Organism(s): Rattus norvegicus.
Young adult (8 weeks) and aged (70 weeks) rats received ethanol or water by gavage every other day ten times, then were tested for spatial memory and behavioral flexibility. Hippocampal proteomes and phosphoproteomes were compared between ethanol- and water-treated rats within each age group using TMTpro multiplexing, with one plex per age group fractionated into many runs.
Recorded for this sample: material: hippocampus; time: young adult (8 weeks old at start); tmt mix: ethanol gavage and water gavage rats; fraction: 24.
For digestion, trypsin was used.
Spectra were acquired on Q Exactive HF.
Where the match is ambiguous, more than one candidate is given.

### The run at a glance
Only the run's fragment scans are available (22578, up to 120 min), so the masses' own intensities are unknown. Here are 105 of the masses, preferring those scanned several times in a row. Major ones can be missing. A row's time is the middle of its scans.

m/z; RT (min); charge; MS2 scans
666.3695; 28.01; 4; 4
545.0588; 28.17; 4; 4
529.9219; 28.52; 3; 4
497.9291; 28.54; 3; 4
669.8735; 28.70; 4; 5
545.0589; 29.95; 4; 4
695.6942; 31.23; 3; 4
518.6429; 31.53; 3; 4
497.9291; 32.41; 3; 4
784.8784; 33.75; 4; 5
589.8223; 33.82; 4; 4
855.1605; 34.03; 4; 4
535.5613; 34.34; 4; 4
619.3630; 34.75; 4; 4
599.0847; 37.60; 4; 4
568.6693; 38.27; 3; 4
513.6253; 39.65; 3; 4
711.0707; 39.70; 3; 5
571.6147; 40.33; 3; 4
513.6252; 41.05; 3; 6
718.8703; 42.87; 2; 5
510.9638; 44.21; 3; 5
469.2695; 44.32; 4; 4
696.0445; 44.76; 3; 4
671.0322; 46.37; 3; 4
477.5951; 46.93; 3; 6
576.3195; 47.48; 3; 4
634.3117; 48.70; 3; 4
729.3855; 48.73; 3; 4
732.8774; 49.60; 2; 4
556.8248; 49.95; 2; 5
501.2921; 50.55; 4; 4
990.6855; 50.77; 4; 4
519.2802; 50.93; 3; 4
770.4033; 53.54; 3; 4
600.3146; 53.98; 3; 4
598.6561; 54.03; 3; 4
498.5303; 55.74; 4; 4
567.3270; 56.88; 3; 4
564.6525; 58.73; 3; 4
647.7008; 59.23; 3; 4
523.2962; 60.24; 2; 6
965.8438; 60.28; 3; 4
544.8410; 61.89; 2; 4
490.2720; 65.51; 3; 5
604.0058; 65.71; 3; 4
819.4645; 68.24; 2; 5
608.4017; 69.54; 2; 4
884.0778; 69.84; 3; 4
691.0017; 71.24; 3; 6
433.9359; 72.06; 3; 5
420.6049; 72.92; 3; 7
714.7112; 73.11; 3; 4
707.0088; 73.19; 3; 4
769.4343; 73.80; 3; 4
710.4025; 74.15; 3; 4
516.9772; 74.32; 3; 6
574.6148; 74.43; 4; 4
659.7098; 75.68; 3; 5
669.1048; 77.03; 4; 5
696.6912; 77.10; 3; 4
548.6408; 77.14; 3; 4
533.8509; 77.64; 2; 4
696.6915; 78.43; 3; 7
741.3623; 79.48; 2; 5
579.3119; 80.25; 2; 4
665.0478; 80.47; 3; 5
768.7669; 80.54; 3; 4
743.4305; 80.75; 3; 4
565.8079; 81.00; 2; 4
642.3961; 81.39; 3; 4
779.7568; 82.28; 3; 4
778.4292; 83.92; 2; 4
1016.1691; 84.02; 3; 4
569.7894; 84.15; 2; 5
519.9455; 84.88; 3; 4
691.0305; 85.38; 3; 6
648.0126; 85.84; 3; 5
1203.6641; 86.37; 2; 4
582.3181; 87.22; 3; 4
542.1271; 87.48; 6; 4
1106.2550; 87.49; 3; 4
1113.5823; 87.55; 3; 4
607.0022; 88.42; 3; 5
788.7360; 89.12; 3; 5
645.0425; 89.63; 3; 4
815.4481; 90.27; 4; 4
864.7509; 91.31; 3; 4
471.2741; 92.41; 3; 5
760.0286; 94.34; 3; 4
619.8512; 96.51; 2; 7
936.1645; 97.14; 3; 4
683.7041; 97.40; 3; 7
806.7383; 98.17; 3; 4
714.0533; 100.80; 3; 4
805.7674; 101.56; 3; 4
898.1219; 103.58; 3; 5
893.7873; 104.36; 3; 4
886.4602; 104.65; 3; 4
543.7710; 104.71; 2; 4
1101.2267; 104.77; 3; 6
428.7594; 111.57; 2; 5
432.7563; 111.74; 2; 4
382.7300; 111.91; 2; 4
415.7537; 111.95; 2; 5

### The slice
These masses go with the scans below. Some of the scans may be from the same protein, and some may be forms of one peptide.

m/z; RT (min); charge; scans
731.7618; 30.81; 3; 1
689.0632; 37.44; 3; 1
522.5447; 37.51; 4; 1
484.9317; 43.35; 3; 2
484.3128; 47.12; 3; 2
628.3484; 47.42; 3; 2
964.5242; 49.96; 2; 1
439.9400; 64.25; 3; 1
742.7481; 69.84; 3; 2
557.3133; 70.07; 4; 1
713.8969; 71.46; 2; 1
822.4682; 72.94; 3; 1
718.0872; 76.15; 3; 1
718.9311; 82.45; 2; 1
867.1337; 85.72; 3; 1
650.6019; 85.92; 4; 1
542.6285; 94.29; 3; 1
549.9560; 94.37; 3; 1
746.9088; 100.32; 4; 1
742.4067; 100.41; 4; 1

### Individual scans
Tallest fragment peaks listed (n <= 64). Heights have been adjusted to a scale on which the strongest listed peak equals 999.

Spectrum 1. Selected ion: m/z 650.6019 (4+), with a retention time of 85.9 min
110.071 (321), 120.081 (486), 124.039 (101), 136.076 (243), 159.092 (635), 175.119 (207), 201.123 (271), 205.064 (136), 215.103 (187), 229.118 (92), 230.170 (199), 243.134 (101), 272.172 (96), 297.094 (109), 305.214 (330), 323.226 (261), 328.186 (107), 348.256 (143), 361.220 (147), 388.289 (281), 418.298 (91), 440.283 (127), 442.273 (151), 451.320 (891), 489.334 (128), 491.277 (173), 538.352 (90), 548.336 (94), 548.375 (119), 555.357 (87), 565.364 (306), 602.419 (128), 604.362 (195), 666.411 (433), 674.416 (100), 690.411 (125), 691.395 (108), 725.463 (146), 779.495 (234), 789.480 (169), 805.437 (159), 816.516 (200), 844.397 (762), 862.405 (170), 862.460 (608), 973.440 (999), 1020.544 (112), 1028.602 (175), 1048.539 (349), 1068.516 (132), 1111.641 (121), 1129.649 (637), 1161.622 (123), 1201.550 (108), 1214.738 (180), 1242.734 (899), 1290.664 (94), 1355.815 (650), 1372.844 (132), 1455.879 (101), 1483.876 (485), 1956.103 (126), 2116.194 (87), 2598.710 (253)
Leading candidate: (tmtpro)-EGLSGGGWLEQTDSVLTNK(tmtpro)
Confidence: very high, 99%
Peak assignments: y1 451.320; y2 565.364; y3 666.411; y4 779.495; b2 491.277; b3 604.362; b4 691.395; b6 805.437; b7 862.460; b8 1048.539; b9 1161.622; b10 1290.664; y2-NH3 548.336; a8 1020.544; immonium W 159.092; whole tag 305.214

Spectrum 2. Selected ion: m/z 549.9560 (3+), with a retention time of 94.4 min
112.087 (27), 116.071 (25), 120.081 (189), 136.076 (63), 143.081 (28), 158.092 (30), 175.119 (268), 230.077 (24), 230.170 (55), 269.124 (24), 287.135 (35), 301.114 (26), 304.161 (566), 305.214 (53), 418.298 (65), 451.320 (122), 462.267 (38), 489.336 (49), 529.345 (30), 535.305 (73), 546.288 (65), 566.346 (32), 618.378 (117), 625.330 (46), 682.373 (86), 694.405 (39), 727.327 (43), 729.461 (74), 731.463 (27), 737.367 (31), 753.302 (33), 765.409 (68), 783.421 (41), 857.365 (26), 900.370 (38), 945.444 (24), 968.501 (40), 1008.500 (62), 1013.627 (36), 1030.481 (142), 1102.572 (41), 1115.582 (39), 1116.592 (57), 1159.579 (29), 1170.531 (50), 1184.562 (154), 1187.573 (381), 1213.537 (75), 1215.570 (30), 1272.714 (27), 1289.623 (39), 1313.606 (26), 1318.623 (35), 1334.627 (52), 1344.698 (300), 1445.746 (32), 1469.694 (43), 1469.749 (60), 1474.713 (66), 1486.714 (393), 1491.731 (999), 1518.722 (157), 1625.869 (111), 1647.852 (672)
Leading candidate: (tmtpro)-IAELFSDLEER plus a sodium ion in place of a proton (+21.982 Da), site not determined
Confidence: high, 90%
Peak assignments: y1 175.119; y2 304.161; y4 546.288; y8 1030.481; b1 418.298; b2 489.336; b3 618.378; b4 731.463; b7 1102.572; b9 1344.698; y1-NH3 158.092; y2-NH3 287.135; y6-NH3 753.302; y7-NH3 900.370; y10-NH3 1213.537; parent 1647.852; immonium R-NH3 112.087; immonium F 120.081; whole tag 305.214

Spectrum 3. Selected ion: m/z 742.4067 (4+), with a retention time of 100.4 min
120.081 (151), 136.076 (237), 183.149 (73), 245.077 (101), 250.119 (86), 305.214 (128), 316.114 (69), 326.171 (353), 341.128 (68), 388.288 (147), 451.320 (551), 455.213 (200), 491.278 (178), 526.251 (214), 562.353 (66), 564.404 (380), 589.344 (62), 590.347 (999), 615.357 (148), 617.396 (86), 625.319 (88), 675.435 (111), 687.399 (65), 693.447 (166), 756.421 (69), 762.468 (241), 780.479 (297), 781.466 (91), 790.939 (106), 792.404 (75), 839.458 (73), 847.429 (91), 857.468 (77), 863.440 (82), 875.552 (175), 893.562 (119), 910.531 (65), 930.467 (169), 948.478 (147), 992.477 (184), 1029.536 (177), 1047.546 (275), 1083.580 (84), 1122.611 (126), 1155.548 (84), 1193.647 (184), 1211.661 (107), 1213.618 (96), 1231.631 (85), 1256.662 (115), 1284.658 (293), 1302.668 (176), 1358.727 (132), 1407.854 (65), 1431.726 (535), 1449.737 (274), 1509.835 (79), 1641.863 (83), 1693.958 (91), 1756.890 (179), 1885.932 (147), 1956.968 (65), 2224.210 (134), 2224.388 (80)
Leading candidate: no reliable match

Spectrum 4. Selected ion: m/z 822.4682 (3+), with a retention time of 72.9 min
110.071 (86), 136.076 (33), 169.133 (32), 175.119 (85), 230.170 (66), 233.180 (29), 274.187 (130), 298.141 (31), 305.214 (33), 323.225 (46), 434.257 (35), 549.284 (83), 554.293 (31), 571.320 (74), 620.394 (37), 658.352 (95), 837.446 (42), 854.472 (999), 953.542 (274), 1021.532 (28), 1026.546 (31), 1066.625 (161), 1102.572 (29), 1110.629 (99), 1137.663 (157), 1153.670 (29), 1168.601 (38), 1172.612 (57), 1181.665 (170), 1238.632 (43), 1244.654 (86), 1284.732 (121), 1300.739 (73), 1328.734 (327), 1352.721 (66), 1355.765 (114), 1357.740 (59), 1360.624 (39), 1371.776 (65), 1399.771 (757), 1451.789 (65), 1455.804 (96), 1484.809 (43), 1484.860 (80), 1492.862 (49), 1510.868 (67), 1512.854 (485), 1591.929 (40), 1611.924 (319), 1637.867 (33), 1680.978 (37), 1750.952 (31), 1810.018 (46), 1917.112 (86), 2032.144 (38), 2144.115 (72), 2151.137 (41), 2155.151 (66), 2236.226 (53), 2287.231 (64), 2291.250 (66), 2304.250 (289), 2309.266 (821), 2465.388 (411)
Leading candidate: (tmtpro)-EDK(tmtpro)EAFAIVPVSPAEVR
Confidence: very high, 99%
Peak assignments: y1 175.119; y2 274.187; y5 571.320; y6 658.352; y8 854.472; y9 953.542; y10 1066.625; y11 1137.663; y12 1284.732; y13 1355.765; y14 1484.809; y15 1917.112; y16 2032.144; b1 434.257; b2 549.284; b4 1110.629; b5 1181.665; b6 1328.734; b7 1399.771; b8 1512.854; b9 1611.924; y5-NH3 554.293; y8-NH3 837.446; a5 1153.670; a6 1300.739; a7 1371.776; a8 1484.860; parent 2465.388; int. PAE 298.141; whole tag 305.214

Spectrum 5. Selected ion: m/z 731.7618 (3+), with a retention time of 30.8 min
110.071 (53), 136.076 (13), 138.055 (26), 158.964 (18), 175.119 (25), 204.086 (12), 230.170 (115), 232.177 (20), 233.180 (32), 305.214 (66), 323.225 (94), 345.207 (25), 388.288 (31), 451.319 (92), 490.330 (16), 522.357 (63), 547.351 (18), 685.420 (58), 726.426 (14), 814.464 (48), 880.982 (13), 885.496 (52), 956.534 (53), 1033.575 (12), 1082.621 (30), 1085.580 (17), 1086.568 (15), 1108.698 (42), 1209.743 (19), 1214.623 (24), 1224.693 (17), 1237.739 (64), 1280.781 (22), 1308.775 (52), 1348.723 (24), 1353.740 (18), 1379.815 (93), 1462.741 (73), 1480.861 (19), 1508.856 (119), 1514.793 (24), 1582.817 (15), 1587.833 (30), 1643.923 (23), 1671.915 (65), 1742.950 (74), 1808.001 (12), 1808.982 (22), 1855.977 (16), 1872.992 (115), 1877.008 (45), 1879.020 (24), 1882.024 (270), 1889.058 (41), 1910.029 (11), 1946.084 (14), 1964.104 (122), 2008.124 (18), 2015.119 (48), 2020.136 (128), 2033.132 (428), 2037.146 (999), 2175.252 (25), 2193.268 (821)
Leading candidate: K(tmtpro)NK(tmtpro)EEAAEYAK(tmtpro)
Confidence: high, 85%
Runners-up: (tmtpro)-KNK(tmtpro)EEAAEYAK(tmtpro) - very low, 10%
The peaks do not settle the modification site.
Peak assignments, taking the likeliest candidate: y1 451.319; y2 522.357; y3 685.420; y4 814.464; y5 885.496; y6 956.534; y7 1085.580; y8 1214.623; y10^2+ 880.982; b2 547.351; b3^2+ 490.330; b4 1108.698; b5 1237.739; b6 1308.775; b7 1379.815; b8 1508.856; b9 1671.915; b10 1742.950; a5 1209.743; a6 1280.781; a8 1480.861; a9 1643.923; parent 2193.268; immonium Y 136.076; whole tag 305.214

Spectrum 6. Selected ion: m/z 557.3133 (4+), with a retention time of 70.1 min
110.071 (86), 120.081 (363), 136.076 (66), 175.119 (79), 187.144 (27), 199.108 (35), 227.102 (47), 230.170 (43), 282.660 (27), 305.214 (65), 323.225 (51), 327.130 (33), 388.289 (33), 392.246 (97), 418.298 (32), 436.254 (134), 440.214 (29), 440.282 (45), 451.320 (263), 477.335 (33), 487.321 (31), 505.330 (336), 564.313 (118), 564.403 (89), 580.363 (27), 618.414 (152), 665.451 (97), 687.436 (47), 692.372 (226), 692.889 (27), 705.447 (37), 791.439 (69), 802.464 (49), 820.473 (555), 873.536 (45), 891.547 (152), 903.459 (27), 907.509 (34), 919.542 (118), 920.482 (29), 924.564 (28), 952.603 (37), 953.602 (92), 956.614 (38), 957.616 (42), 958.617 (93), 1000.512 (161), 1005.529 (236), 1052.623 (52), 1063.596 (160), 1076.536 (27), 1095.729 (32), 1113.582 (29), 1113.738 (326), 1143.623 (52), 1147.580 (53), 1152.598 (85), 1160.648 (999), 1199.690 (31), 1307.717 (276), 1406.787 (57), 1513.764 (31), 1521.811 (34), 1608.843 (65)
Leading candidate: (tmtpro)-MQQVESSLQPETLK(tmtpro)
Confidence: very high, 99%
Peak assignments: y1 451.320; y2 564.403; y3 665.451; y5 891.547; b1 436.254; b2 564.313; b3 692.372; b4 791.439; b5 920.482; y5-H2O 873.536; b5-NH3 903.459; b7-H2O 1076.536; whole tag 305.214

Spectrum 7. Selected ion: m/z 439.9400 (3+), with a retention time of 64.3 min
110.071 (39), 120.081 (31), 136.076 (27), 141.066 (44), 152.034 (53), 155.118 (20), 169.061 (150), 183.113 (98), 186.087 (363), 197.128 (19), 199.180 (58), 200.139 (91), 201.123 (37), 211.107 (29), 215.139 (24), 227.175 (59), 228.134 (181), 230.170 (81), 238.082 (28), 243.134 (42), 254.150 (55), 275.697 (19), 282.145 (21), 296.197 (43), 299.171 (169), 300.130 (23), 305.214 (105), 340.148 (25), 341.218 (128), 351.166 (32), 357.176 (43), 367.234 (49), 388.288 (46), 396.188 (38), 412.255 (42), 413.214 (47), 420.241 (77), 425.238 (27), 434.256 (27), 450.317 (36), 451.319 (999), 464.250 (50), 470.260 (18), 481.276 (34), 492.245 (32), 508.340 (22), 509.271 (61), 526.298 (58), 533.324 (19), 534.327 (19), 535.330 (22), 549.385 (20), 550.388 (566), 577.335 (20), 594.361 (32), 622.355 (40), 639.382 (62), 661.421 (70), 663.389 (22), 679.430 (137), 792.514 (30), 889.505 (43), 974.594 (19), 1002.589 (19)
Leading candidate: GQILNLEVK(tmtpro)
Confidence: very high, 99%
Peak assignments: y1 451.319; y2 550.388; y2^2+ 275.697; y3 679.430; y4 792.514; b2 186.087; b3 299.171; b4 412.255; b5 526.298; b6 639.382; y3-H2O 661.421; b2-NH3 169.061; b3-NH3 282.145; b5-NH3 509.271; b6-NH3 622.355; int. IL-CO 199.180; int. LN-CO 200.139; int. LE-CO 215.139; int. IL 227.175; int. LN 228.134; int. LE 243.134; int. ILN 341.218; int. NLE 357.176; int. LNLE 470.260; whole tag 305.214

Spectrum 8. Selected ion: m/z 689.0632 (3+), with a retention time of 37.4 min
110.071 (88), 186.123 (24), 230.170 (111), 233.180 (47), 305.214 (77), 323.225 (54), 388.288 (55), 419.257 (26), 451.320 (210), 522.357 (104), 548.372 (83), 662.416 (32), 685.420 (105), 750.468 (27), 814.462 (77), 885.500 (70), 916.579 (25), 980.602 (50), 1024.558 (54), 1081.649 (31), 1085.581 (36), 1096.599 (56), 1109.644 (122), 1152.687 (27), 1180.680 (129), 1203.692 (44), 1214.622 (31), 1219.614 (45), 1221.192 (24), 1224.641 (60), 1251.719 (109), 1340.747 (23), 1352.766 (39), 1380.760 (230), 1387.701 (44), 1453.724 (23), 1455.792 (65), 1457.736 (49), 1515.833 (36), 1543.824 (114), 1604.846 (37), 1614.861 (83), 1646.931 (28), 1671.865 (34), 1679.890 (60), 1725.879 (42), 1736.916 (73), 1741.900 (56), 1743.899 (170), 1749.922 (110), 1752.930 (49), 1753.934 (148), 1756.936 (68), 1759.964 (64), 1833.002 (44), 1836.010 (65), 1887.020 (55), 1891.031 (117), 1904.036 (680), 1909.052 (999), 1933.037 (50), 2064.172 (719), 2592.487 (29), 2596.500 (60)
Compared with scan 5, the neutral mass is about 128.10 Da lighter. The peaks in common include that scan's y1, y2, y3, y4, y5, y7 and y8. Moved by the same mass: scan 5's b2 to 419.257 (b1 here), b4 to 980.602 (b3 here), b5 to 1109.644 (b4 here), b6 to 1180.680 (b5 here), b7 to 1251.719 (b6 here).
Leading candidate: (tmtpro)-NK(tmtpro)EEAAEYAK(tmtpro)
Confidence: very high, 99%
Peak assignments: y1 451.320; y2 522.357; y3 685.420; y4 814.462; y5 885.500; y7 1085.581; y8 1214.622; y9 1646.931; b1 419.257; b3 980.602; b4 1109.644; b5 1180.680; b6 1251.719; b7 1380.760; b8 1543.824; b9 1614.861; a4 1081.649; a5 1152.687; a7 1352.766; a8 1515.833; whole tag 305.214

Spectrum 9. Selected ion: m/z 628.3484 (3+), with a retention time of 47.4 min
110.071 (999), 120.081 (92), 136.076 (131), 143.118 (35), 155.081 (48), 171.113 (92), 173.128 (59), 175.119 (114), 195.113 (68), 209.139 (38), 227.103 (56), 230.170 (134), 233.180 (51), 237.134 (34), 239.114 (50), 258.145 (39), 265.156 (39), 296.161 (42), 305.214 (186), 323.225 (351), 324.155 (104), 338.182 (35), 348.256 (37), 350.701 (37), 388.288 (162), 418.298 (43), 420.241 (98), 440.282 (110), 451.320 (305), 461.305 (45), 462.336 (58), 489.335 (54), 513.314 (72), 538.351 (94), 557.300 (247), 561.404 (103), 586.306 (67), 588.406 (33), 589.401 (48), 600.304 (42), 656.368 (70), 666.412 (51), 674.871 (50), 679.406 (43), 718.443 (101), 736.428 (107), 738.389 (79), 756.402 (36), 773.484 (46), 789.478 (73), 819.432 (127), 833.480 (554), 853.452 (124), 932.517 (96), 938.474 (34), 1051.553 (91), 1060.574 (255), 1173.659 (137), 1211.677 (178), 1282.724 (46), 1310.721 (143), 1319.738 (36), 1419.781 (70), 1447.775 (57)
Leading candidate: (tmtpro)-IAVQGAEATPGSPGPAR
Confidence: high, 90%
Peak assignments: y1 175.119; y8 738.389; b1 418.298; b2 489.335; b3 588.406; b5 773.484; whole tag 305.214

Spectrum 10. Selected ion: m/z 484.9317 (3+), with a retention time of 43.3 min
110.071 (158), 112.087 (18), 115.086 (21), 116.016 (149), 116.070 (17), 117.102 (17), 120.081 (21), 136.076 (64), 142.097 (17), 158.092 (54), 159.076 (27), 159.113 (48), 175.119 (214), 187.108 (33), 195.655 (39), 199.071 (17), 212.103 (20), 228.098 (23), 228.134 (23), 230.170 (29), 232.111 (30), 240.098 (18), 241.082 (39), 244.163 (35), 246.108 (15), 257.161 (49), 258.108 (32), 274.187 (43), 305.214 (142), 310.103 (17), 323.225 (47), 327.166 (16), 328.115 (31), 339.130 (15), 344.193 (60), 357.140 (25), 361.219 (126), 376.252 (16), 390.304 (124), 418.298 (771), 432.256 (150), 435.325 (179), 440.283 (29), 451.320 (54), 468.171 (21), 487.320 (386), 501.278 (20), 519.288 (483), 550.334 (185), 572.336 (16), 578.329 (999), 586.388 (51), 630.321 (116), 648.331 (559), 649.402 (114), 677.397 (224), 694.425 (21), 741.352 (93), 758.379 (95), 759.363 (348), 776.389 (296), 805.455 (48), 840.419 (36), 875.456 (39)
Leading candidate: (tmtpro)-LC(cam)VQESASVR
Confidence: very high, 99%
Peak assignments: y1 175.119; y2 274.187; y3 361.219; y4 432.256; y5 519.288; y6 648.331; y7 776.389; y8 875.456; b1 418.298; b2 578.329; b3 677.397; b4 805.455; y1-NH3 158.092; y2-NH3 257.161; y3-NH3 344.193; y5-H2O 501.278; y6-H2O 630.321; y7-H2O 758.379; y7-NH3 759.363; a1 390.304; a2 550.334; a3 649.402; int. SA 159.076; int. SV-CO 159.113; int. SV 187.108; int. SAS-H2O 228.098; int. VQ 228.134; int. QE-H2O 240.098; int. SAS 246.108; int. QE 258.108; immonium R-NH3 112.087; whole tag 305.214

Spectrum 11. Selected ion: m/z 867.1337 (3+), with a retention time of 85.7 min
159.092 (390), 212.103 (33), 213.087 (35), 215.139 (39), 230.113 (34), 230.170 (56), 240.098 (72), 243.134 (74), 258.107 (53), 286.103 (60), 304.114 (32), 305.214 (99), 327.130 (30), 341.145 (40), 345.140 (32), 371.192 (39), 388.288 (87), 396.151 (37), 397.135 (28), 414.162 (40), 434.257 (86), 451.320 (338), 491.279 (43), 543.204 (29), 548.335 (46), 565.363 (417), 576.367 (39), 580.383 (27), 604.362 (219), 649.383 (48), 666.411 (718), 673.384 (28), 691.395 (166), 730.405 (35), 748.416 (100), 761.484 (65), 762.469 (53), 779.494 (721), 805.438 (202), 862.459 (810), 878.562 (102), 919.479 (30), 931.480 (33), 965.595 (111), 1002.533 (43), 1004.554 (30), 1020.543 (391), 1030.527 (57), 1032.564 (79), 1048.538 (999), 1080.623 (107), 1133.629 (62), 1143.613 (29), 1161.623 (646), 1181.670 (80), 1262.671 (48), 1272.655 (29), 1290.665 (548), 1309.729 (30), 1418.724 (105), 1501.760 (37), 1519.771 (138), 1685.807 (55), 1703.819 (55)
Same neutral mass as scan 1, in a different charge state and at about the same time. Shared peaks include scan 1's b7, b8, b9, b10, y1, y2, y3 and y4.
Leading candidate: (tmtpro)-EGLSGGGWLEQTDSVLTNK(tmtpro)
Confidence: very high, 99%
Peak assignments: y1 451.320; y2 565.363; y3 666.411; y4 779.494; y5 878.562; y6 965.595; y7 1080.623; y8 1181.670; y9 1309.729; b1 434.257; b2 491.279; b3 604.362; b4 691.395; b5 748.416; b6 805.438; b7 862.459; b8 1048.538; b9 1161.623; b10 1290.665; b11 1418.724; b12 1519.771; y2-NH3 548.335; y3-NH3 649.383; y4-H2O 761.484; y4-NH3 762.469; b4-H2O 673.384; b5-H2O 730.405; b8-H2O 1030.527; b9-H2O 1143.613; b10-H2O 1272.655; b12-H2O 1501.760; b14-H2O 1703.819; a3 576.367; a8 1020.543; a9 1133.629; a10 1262.671; int. QT-H2O 212.103; int. LT 215.139; int. QT 230.113; int. EQ-H2O 240.098; int. LE 243.134; int. EQ 258.107; int. TDS-H2O 286.103; int. TDS 304.114; int. QTD-H2O 327.130; int. QTD 345.140; int. LEQ 371.192; immonium W 159.092; whole tag 305.214

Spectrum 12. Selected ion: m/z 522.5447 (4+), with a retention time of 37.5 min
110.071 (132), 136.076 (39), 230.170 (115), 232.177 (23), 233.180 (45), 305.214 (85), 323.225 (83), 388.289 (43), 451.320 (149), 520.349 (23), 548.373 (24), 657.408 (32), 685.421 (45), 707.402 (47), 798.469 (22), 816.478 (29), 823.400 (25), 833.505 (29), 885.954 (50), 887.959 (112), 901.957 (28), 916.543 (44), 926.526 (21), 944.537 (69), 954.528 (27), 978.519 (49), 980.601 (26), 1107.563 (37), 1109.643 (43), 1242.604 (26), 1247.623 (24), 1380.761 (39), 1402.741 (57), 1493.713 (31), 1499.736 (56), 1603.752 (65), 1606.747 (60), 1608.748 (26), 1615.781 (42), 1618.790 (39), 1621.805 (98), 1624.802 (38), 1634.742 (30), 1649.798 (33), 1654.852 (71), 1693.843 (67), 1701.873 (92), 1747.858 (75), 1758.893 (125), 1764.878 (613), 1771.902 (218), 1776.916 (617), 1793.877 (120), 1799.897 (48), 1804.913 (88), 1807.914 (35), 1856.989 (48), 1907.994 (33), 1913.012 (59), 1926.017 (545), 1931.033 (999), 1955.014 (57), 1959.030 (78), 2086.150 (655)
Leading candidate: (tmtpro)-NK(tmtpro)EEAAEYAK(tmtpro) with a sodium ion in place of a proton (+21.982 Da) (unlocalised)
Confidence: low, 40%
Peak assignments: y1 451.320; y3 685.421; y6 978.519; y7 1107.563; b3 980.601; b4 1109.643; b7 1402.741; immonium Y 136.076; whole tag 305.214

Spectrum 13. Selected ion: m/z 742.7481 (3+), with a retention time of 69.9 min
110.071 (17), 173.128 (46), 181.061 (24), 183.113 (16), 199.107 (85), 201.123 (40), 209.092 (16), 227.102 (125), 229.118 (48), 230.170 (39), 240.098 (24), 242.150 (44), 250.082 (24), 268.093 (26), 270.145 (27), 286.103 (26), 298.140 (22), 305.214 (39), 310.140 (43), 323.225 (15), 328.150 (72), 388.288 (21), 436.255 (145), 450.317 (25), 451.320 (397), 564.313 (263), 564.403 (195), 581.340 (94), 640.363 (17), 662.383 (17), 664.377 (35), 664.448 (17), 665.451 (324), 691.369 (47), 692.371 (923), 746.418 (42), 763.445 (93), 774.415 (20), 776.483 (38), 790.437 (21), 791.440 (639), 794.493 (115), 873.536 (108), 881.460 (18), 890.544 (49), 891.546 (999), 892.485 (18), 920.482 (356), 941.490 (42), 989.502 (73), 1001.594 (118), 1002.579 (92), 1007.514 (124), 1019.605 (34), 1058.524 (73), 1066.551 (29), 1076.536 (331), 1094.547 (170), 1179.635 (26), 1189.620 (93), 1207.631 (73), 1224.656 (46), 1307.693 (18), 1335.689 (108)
Same neutral mass as scan 6, at another charge and at about the same time. The peaks in common include scan 6's b2, b3, b4, b5, y1, y2, y3 and y5.
Leading candidate: (tmtpro)-MQQVESSLQPETLK(tmtpro)
Confidence: very high, 99%
Peak assignments: y1 451.320; y2 564.403; y3 665.451; y4 794.493; y5 891.546; y6 1019.605; b1 436.255; b2 564.313; b3 692.371; b4 791.440; b5 920.482; b6 1007.514; b7 1094.547; b8 1207.631; b9 1335.689; y4-H2O 776.483; y5-H2O 873.536; y6-H2O 1001.594; y6-NH3 1002.579; b4-NH3 774.415; b6-H2O 989.502; b7-H2O 1076.536; b8-H2O 1189.620; a3 664.377; a4 763.445; a5 892.485; a7 1066.551; a8 1179.635; a9 1307.693; int. SL-CO 173.128; int. SL-H2O 183.113; int. PE-CO 199.107; int. SL 201.123; int. PE-H2O 209.092; int. PE 227.102; int. VE 229.118; int. LQ 242.150; int. PET-H2O 310.140; int. PET 328.150; whole tag 305.214

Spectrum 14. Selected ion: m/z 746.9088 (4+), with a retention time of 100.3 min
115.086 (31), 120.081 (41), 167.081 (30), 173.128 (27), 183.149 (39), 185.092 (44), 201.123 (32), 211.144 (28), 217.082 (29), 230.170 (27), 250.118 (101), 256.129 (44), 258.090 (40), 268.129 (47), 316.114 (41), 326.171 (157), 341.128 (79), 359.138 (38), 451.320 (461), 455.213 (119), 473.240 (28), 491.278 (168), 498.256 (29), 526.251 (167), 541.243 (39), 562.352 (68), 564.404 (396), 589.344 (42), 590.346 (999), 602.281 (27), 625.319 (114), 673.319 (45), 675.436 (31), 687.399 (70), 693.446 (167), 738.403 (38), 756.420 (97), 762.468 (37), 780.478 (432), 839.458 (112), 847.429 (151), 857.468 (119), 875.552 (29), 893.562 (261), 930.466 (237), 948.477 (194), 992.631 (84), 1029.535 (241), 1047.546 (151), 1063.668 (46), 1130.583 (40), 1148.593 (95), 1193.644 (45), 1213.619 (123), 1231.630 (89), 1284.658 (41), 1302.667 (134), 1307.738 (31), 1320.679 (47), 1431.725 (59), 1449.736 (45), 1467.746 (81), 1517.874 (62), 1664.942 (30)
Leading candidate: (tmtpro)-GEVPC(cam)TVTTAFPLDEAVLSELK(tmtpro)
Confidence: very high, 99%
Peak assignments: y1 451.320; y2 564.404; y3 693.446; y4 780.478; y5 893.562; y6 992.631; y7 1063.668; y9 1307.738; y11 1517.874; y12 1664.942; b2 491.278; b3 590.346; b4 687.399; b5 847.429; b6 948.477; b7 1047.546; b8 1148.593; b10 1320.679; b11 1467.746; y3-H2O 675.436; y4-H2O 762.468; y5-H2O 875.552; b6-H2O 930.466; b7-H2O 1029.535; b8-H2O 1130.583; b9-H2O 1231.630; b10-H2O 1302.667; b11-H2O 1449.736; a3 562.352; int. TV-CO 173.128; int. PL-CO 183.149; int. TV 201.123; int. PL 211.144; int. SE 217.082; int. PC(cam) 258.090; int. DEA 316.114; int. EVP 326.171; int. PC(cam)T-H2O 341.128; int. PC(cam)T 359.138; int. PLDE 455.213; int. FPLD 473.240; int. PLDEA 526.251; int. PLDEAV 625.319; immonium F 120.081

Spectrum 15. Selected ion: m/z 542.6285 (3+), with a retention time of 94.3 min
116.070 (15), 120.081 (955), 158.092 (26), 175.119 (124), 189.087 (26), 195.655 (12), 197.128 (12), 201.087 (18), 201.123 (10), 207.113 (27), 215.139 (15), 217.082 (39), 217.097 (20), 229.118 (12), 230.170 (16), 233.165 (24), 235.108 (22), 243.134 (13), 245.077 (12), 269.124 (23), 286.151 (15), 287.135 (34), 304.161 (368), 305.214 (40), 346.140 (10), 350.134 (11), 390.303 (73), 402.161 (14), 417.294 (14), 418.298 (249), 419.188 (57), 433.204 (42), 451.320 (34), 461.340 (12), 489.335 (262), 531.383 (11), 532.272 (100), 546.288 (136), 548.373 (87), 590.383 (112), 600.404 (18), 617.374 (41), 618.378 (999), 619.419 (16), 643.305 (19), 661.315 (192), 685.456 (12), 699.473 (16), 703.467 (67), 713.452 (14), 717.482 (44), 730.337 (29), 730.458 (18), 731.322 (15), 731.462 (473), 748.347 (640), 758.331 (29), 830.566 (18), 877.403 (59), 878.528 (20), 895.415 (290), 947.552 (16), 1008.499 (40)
Leading candidate: (tmtpro)-IAELFSELDER
Confidence: high, 90%
Peak assignments: y1 175.119; y2 304.161; y3 419.188; y4 532.272; y5 661.315; y6 748.347; y7 895.415; y8 1008.499; b1 418.298; b2 489.335; b3 618.378; b4 731.462; b5 878.528; y1-NH3 158.092; y2-H2O 286.151; y2-NH3 287.135; y3-NH3 402.161; y5-H2O 643.305; y6-H2O 730.337; y6-NH3 731.322; y7-H2O 877.403; b4-H2O 713.452; b6-H2O 947.552; a1 390.303; a2 461.340; a3 590.383; a4 703.467; int. SE-CO 189.087; int. AE 201.087; int. LD-CO 201.123; int. FS-CO 207.113; int. EL-CO 215.139; int. SE 217.082; int. FS-H2O 217.097; int. LD 229.118; int. FS 235.108; int. EL 243.134; int. DE 245.077; immonium F 120.081; whole tag 305.214

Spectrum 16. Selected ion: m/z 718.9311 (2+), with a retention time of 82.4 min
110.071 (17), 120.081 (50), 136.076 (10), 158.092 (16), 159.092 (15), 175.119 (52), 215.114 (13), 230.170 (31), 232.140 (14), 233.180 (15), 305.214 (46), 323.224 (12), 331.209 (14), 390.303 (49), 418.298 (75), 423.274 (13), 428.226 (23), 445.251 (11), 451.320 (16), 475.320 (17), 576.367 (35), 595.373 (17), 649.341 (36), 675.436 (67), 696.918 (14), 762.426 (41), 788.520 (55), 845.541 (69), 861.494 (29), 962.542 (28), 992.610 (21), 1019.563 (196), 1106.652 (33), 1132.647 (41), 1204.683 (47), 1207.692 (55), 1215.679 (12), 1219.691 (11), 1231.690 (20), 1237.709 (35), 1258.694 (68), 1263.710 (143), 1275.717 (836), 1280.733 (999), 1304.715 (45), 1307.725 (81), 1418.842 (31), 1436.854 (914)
Leading candidate: (tmtpro)-IGTVLGFNVGR
Confidence: very high, 99%
Peak assignments: y1 175.119; y2 232.140; y3 331.209; y4 445.251; y6 649.341; y7 762.426; y8 861.494; y9 962.542; y10 1019.563; b1 418.298; b2 475.320; b3 576.367; b4 675.436; b5 788.520; b6 845.541; b7 992.610; b8 1106.652; y1-NH3 158.092; y2-NH3 215.114; y4-NH3 428.226; a1 390.303; parent 1436.854; immonium F 120.081; whole tag 305.214

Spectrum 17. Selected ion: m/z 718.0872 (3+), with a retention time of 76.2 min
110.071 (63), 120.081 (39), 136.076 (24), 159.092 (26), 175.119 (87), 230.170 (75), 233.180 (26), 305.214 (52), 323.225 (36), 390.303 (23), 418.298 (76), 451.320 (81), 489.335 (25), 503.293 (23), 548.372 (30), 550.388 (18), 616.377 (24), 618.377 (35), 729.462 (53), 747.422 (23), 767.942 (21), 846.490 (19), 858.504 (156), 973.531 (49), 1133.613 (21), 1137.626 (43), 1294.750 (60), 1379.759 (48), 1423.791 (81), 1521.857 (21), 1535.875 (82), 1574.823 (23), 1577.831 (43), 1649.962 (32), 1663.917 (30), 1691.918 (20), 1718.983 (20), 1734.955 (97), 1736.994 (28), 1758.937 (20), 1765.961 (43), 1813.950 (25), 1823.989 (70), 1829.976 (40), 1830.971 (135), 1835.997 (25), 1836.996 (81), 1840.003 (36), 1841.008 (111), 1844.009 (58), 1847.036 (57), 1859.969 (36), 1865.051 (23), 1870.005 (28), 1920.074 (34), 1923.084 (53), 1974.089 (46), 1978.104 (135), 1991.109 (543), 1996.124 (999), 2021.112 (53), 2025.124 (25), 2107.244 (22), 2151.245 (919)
Leading candidate: (tmtpro)-LAEEK(tmtpro)DELLSQIR
Confidence: very high, 99%
Peak assignments: y1 175.119; y4 503.293; y5 616.377; y6 729.462; y7 858.504; y8 973.531; y10^2+ 767.942; y11 1663.917; y12 1734.955; b1 418.298; b2 489.335; b3 618.377; b4 747.422; b6 1294.750; b7 1423.791; b9 1649.962; b10 1736.994; b11 1865.051; b10-H2O 1718.983; b11-H2O 1847.036; a1 390.303; whole tag 305.214

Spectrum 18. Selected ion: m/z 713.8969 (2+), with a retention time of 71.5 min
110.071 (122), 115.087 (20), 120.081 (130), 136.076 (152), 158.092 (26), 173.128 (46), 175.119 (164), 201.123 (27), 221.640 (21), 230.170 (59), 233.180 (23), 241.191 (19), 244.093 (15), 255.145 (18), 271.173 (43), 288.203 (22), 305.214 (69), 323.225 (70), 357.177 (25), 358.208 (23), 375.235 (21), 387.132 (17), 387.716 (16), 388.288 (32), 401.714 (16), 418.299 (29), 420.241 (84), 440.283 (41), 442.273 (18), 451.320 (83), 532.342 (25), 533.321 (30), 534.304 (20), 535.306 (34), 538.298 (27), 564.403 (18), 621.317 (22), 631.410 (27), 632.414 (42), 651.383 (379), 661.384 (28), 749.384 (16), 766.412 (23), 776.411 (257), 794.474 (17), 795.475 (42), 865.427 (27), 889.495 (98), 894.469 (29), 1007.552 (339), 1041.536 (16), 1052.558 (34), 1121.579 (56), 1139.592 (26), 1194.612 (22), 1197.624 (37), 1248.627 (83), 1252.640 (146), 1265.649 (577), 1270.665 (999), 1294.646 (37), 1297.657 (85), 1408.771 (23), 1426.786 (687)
Leading candidate: (tmtpro)-DLQDLYSIR
Confidence: very high, 99%
Peak assignments: y1 175.119; y2 288.203; y3 375.235; y4 538.298; y5 651.383; y6 766.412; y7 894.469; y8 1007.552; b1 420.241; b2 533.321; b3 661.384; b4 776.411; b5 889.495; b6 1052.558; b7 1139.592; y1-NH3 158.092; y3-NH3 358.208; y6-NH3 749.384; b7-H2O 1121.579; parent 1426.786; int. LQD 357.177; immonium Y 136.076; whole tag 305.214

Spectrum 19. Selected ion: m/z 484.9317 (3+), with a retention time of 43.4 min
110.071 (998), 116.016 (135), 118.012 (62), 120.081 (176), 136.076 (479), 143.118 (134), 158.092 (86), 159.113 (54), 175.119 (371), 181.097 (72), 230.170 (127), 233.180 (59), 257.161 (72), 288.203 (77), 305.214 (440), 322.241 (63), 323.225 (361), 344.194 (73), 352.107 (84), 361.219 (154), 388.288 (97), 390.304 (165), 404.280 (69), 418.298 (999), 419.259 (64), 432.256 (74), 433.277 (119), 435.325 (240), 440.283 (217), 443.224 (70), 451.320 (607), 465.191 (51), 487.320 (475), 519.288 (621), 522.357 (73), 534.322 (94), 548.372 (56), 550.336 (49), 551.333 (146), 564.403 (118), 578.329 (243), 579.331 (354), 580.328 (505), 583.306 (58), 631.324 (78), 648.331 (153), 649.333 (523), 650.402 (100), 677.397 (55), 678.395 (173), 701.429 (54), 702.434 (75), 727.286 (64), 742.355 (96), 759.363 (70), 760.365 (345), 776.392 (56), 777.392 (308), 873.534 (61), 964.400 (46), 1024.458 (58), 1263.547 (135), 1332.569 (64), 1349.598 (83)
Same precursor as scan 10 and at about the same time. Shared peaks include that scan's b2, b3, y1, y3, y4, y5, y6 and y7.
Leading candidate: (tmtpro)-LC(cam)VQESASVR
Confidence: very high, 99%
Peak assignments: y1 175.119; y3 361.219; y4 432.256; y5 519.288; y6 648.331; y7 776.392; b1 418.298; b2 578.329; b3 677.397; y1-NH3 158.092; y2-NH3 257.161; y3-NH3 344.194; y7-NH3 759.363; a1 390.304; a2 550.336; whole tag 305.214

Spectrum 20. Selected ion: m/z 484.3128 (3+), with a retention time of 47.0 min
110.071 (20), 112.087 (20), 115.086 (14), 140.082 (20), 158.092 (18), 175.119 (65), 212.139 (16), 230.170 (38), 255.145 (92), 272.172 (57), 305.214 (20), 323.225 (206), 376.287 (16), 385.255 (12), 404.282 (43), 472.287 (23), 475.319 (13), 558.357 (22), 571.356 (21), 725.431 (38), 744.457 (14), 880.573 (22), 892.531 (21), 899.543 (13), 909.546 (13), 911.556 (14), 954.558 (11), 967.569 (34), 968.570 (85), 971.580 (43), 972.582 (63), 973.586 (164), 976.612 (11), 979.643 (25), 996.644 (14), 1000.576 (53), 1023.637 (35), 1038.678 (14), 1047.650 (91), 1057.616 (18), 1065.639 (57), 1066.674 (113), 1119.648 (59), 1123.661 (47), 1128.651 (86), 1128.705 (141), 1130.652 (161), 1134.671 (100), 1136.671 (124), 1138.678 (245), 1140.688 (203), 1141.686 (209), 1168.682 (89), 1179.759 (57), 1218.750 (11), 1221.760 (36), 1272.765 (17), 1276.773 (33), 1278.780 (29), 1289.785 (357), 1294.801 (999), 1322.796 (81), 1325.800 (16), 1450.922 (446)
Leading candidate: (tmtpro)-K(tmtpro)ELSLPR
Confidence: high, 90%
Peak assignments: y1 175.119; y2 272.172; y3 385.255; y4 472.287; b3 979.643; b4 1066.674; b5 1179.759; y1-NH3 158.092; y2-NH3 255.145; a4 1038.678; parent 1450.922; immonium R-NH3 112.087; whole tag 305.214

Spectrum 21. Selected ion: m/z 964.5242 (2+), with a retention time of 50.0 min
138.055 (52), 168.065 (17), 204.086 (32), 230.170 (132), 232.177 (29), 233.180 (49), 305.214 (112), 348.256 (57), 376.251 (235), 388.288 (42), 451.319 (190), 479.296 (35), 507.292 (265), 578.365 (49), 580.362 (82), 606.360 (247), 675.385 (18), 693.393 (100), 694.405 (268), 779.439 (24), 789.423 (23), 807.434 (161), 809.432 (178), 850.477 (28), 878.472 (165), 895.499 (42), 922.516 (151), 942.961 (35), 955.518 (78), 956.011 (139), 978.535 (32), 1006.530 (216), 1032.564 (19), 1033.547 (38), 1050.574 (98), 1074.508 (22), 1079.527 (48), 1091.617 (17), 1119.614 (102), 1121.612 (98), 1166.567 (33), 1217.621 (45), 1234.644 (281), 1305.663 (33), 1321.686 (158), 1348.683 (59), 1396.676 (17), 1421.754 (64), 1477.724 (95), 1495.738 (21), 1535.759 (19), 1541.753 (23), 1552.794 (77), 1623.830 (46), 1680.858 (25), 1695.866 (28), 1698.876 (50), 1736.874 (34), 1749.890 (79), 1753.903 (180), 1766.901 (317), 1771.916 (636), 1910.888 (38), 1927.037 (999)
Leading candidate: (tmtpro)-AMVSNAQLDNEK(tmtpro)
Confidence: very high, 99%
Peak assignments: y1 451.319; y2 580.362; y3 694.405; y4 809.432; y5 922.516; y6 1050.574; y7 1121.612; y10 1421.754; y11 1552.794; b1 376.251; b2 507.292; b3 606.360; b4 693.393; b5 807.434; b6 878.472; b7 1006.530; b8 1119.614; b9 1234.644; b10 1348.683; b11 1477.724; y6-H2O 1032.564; y6-NH3 1033.547; y9-NH3 1305.663; y11-NH3 1535.759; b4-H2O 675.385; b5-H2O 789.423; b9-NH3 1217.621; a1 348.256; a2 479.296; a3 578.365; a5 779.439; a6 850.477; a7 978.535; a8 1091.617; parent-H2O^2+ 955.518; parent-NH3^2+ 956.011; whole tag 305.214

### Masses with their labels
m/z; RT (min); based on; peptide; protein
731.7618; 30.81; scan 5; K(tmtpro)NK(tmtpro)EEAAEYAK(tmtpro) (site uncertain); Rps6
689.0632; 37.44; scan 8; (tmtpro)-NK(tmtpro)EEAAEYAK(tmtpro); Rps6
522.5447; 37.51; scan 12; (tmtpro)-NK(tmtpro)EEAAEYAK(tmtpro), carrying a sodium ion in place of a proton (+21.982 Da) at an undetermined site (only a guess); Rps6, if the peptide is right
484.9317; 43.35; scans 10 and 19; (tmtpro)-LC(cam)VQESASVR; Itpr1
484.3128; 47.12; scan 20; (tmtpro)-K(tmtpro)ELSLPR; Mast3
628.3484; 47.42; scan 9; (tmtpro)-IAVQGAEATPGSPGPAR; Mast3
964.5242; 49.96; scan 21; (tmtpro)-AMVSNAQLDNEK(tmtpro); Lrrfip2 (or a close relative)
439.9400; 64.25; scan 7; GQILNLEVK(tmtpro); Atp5po
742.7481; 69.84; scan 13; (tmtpro)-MQQVESSLQPETLK(tmtpro); Serpina3l (or a close relative)
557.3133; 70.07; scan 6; (tmtpro)-MQQVESSLQPETLK(tmtpro); Serpina3l (or a close relative)
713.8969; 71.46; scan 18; (tmtpro)-DLQDLYSIR; Focad
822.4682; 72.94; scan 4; (tmtpro)-EDK(tmtpro)EAFAIVPVSPAEVR; Itpr1
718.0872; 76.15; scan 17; (tmtpro)-LAEEK(tmtpro)DELLSQIR; Lrrfip2
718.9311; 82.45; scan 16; (tmtpro)-IGTVLGFNVGR; Wdfy3
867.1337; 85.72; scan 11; (tmtpro)-EGLSGGGWLEQTDSVLTNK(tmtpro); Wdfy3
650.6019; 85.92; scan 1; (tmtpro)-EGLSGGGWLEQTDSVLTNK(tmtpro); Wdfy3
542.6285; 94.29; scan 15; (tmtpro)-IAELFSELDER; -
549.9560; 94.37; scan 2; (tmtpro)-IAELFSDLEER, carrying a sodium ion in place of a proton (+21.982 Da) at an undetermined site; Serpina3l
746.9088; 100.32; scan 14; (tmtpro)-GEVPC(cam)TVTTAFPLDEAVLSELK(tmtpro); Atp5po
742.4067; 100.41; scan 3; unknown; -

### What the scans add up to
- Scans 1, 11 and 16: 2 peptides of WD repeat and FYVE domain-containing protein 3 (Wdfy3, A0A8I6A7K7). These scans cover residues 1706-1735 of its 3525 residues.
- Scans 2, 6 and 13: 2 peptides of Serine protease inhibitor A3L (Serpina3l, P05544). These scans cover residues 188-198 and 280-293 of its 413 residues. 1 of the peptides could also come from a close relative.
- Scans 4, 10 and 19: 2 peptides of Inositol 1,4,5-trisphosphate-gated calcium channel ITPR1 (Itpr1, P29994). These scans cover residues 425-441 and 1186-1195 of its 2750 residues.
- Scans 5 and 8: 2 peptides of Small ribosomal subunit protein eS6 (Rps6, P62755). These scans cover residues 201-211 of its 249 residues. Scan 12 may belong here too.
- Scans 7 and 14: 2 peptides of ATP synthase peripheral stalk subunit OSCP, mitochondrial (Atp5po, Q06647). These scans cover residues 137-158 and 168-176 of its 213 residues.
- Scans 9 and 20: 2 peptides of non-specific serine/threonine protein kinase (Mast3, A0A8I6A5R8). These scans cover residues 14-20 and 1312-1328 of its 1330 residues.
- Scans 17 and 21: 2 peptides of Leucine-rich repeat flightless-interacting protein 2 (Lrrfip2, Q4V7E8). These scans cover residues 163-174 and 289-301 of its 437 residues. 1 of the peptides could also come from a close relative.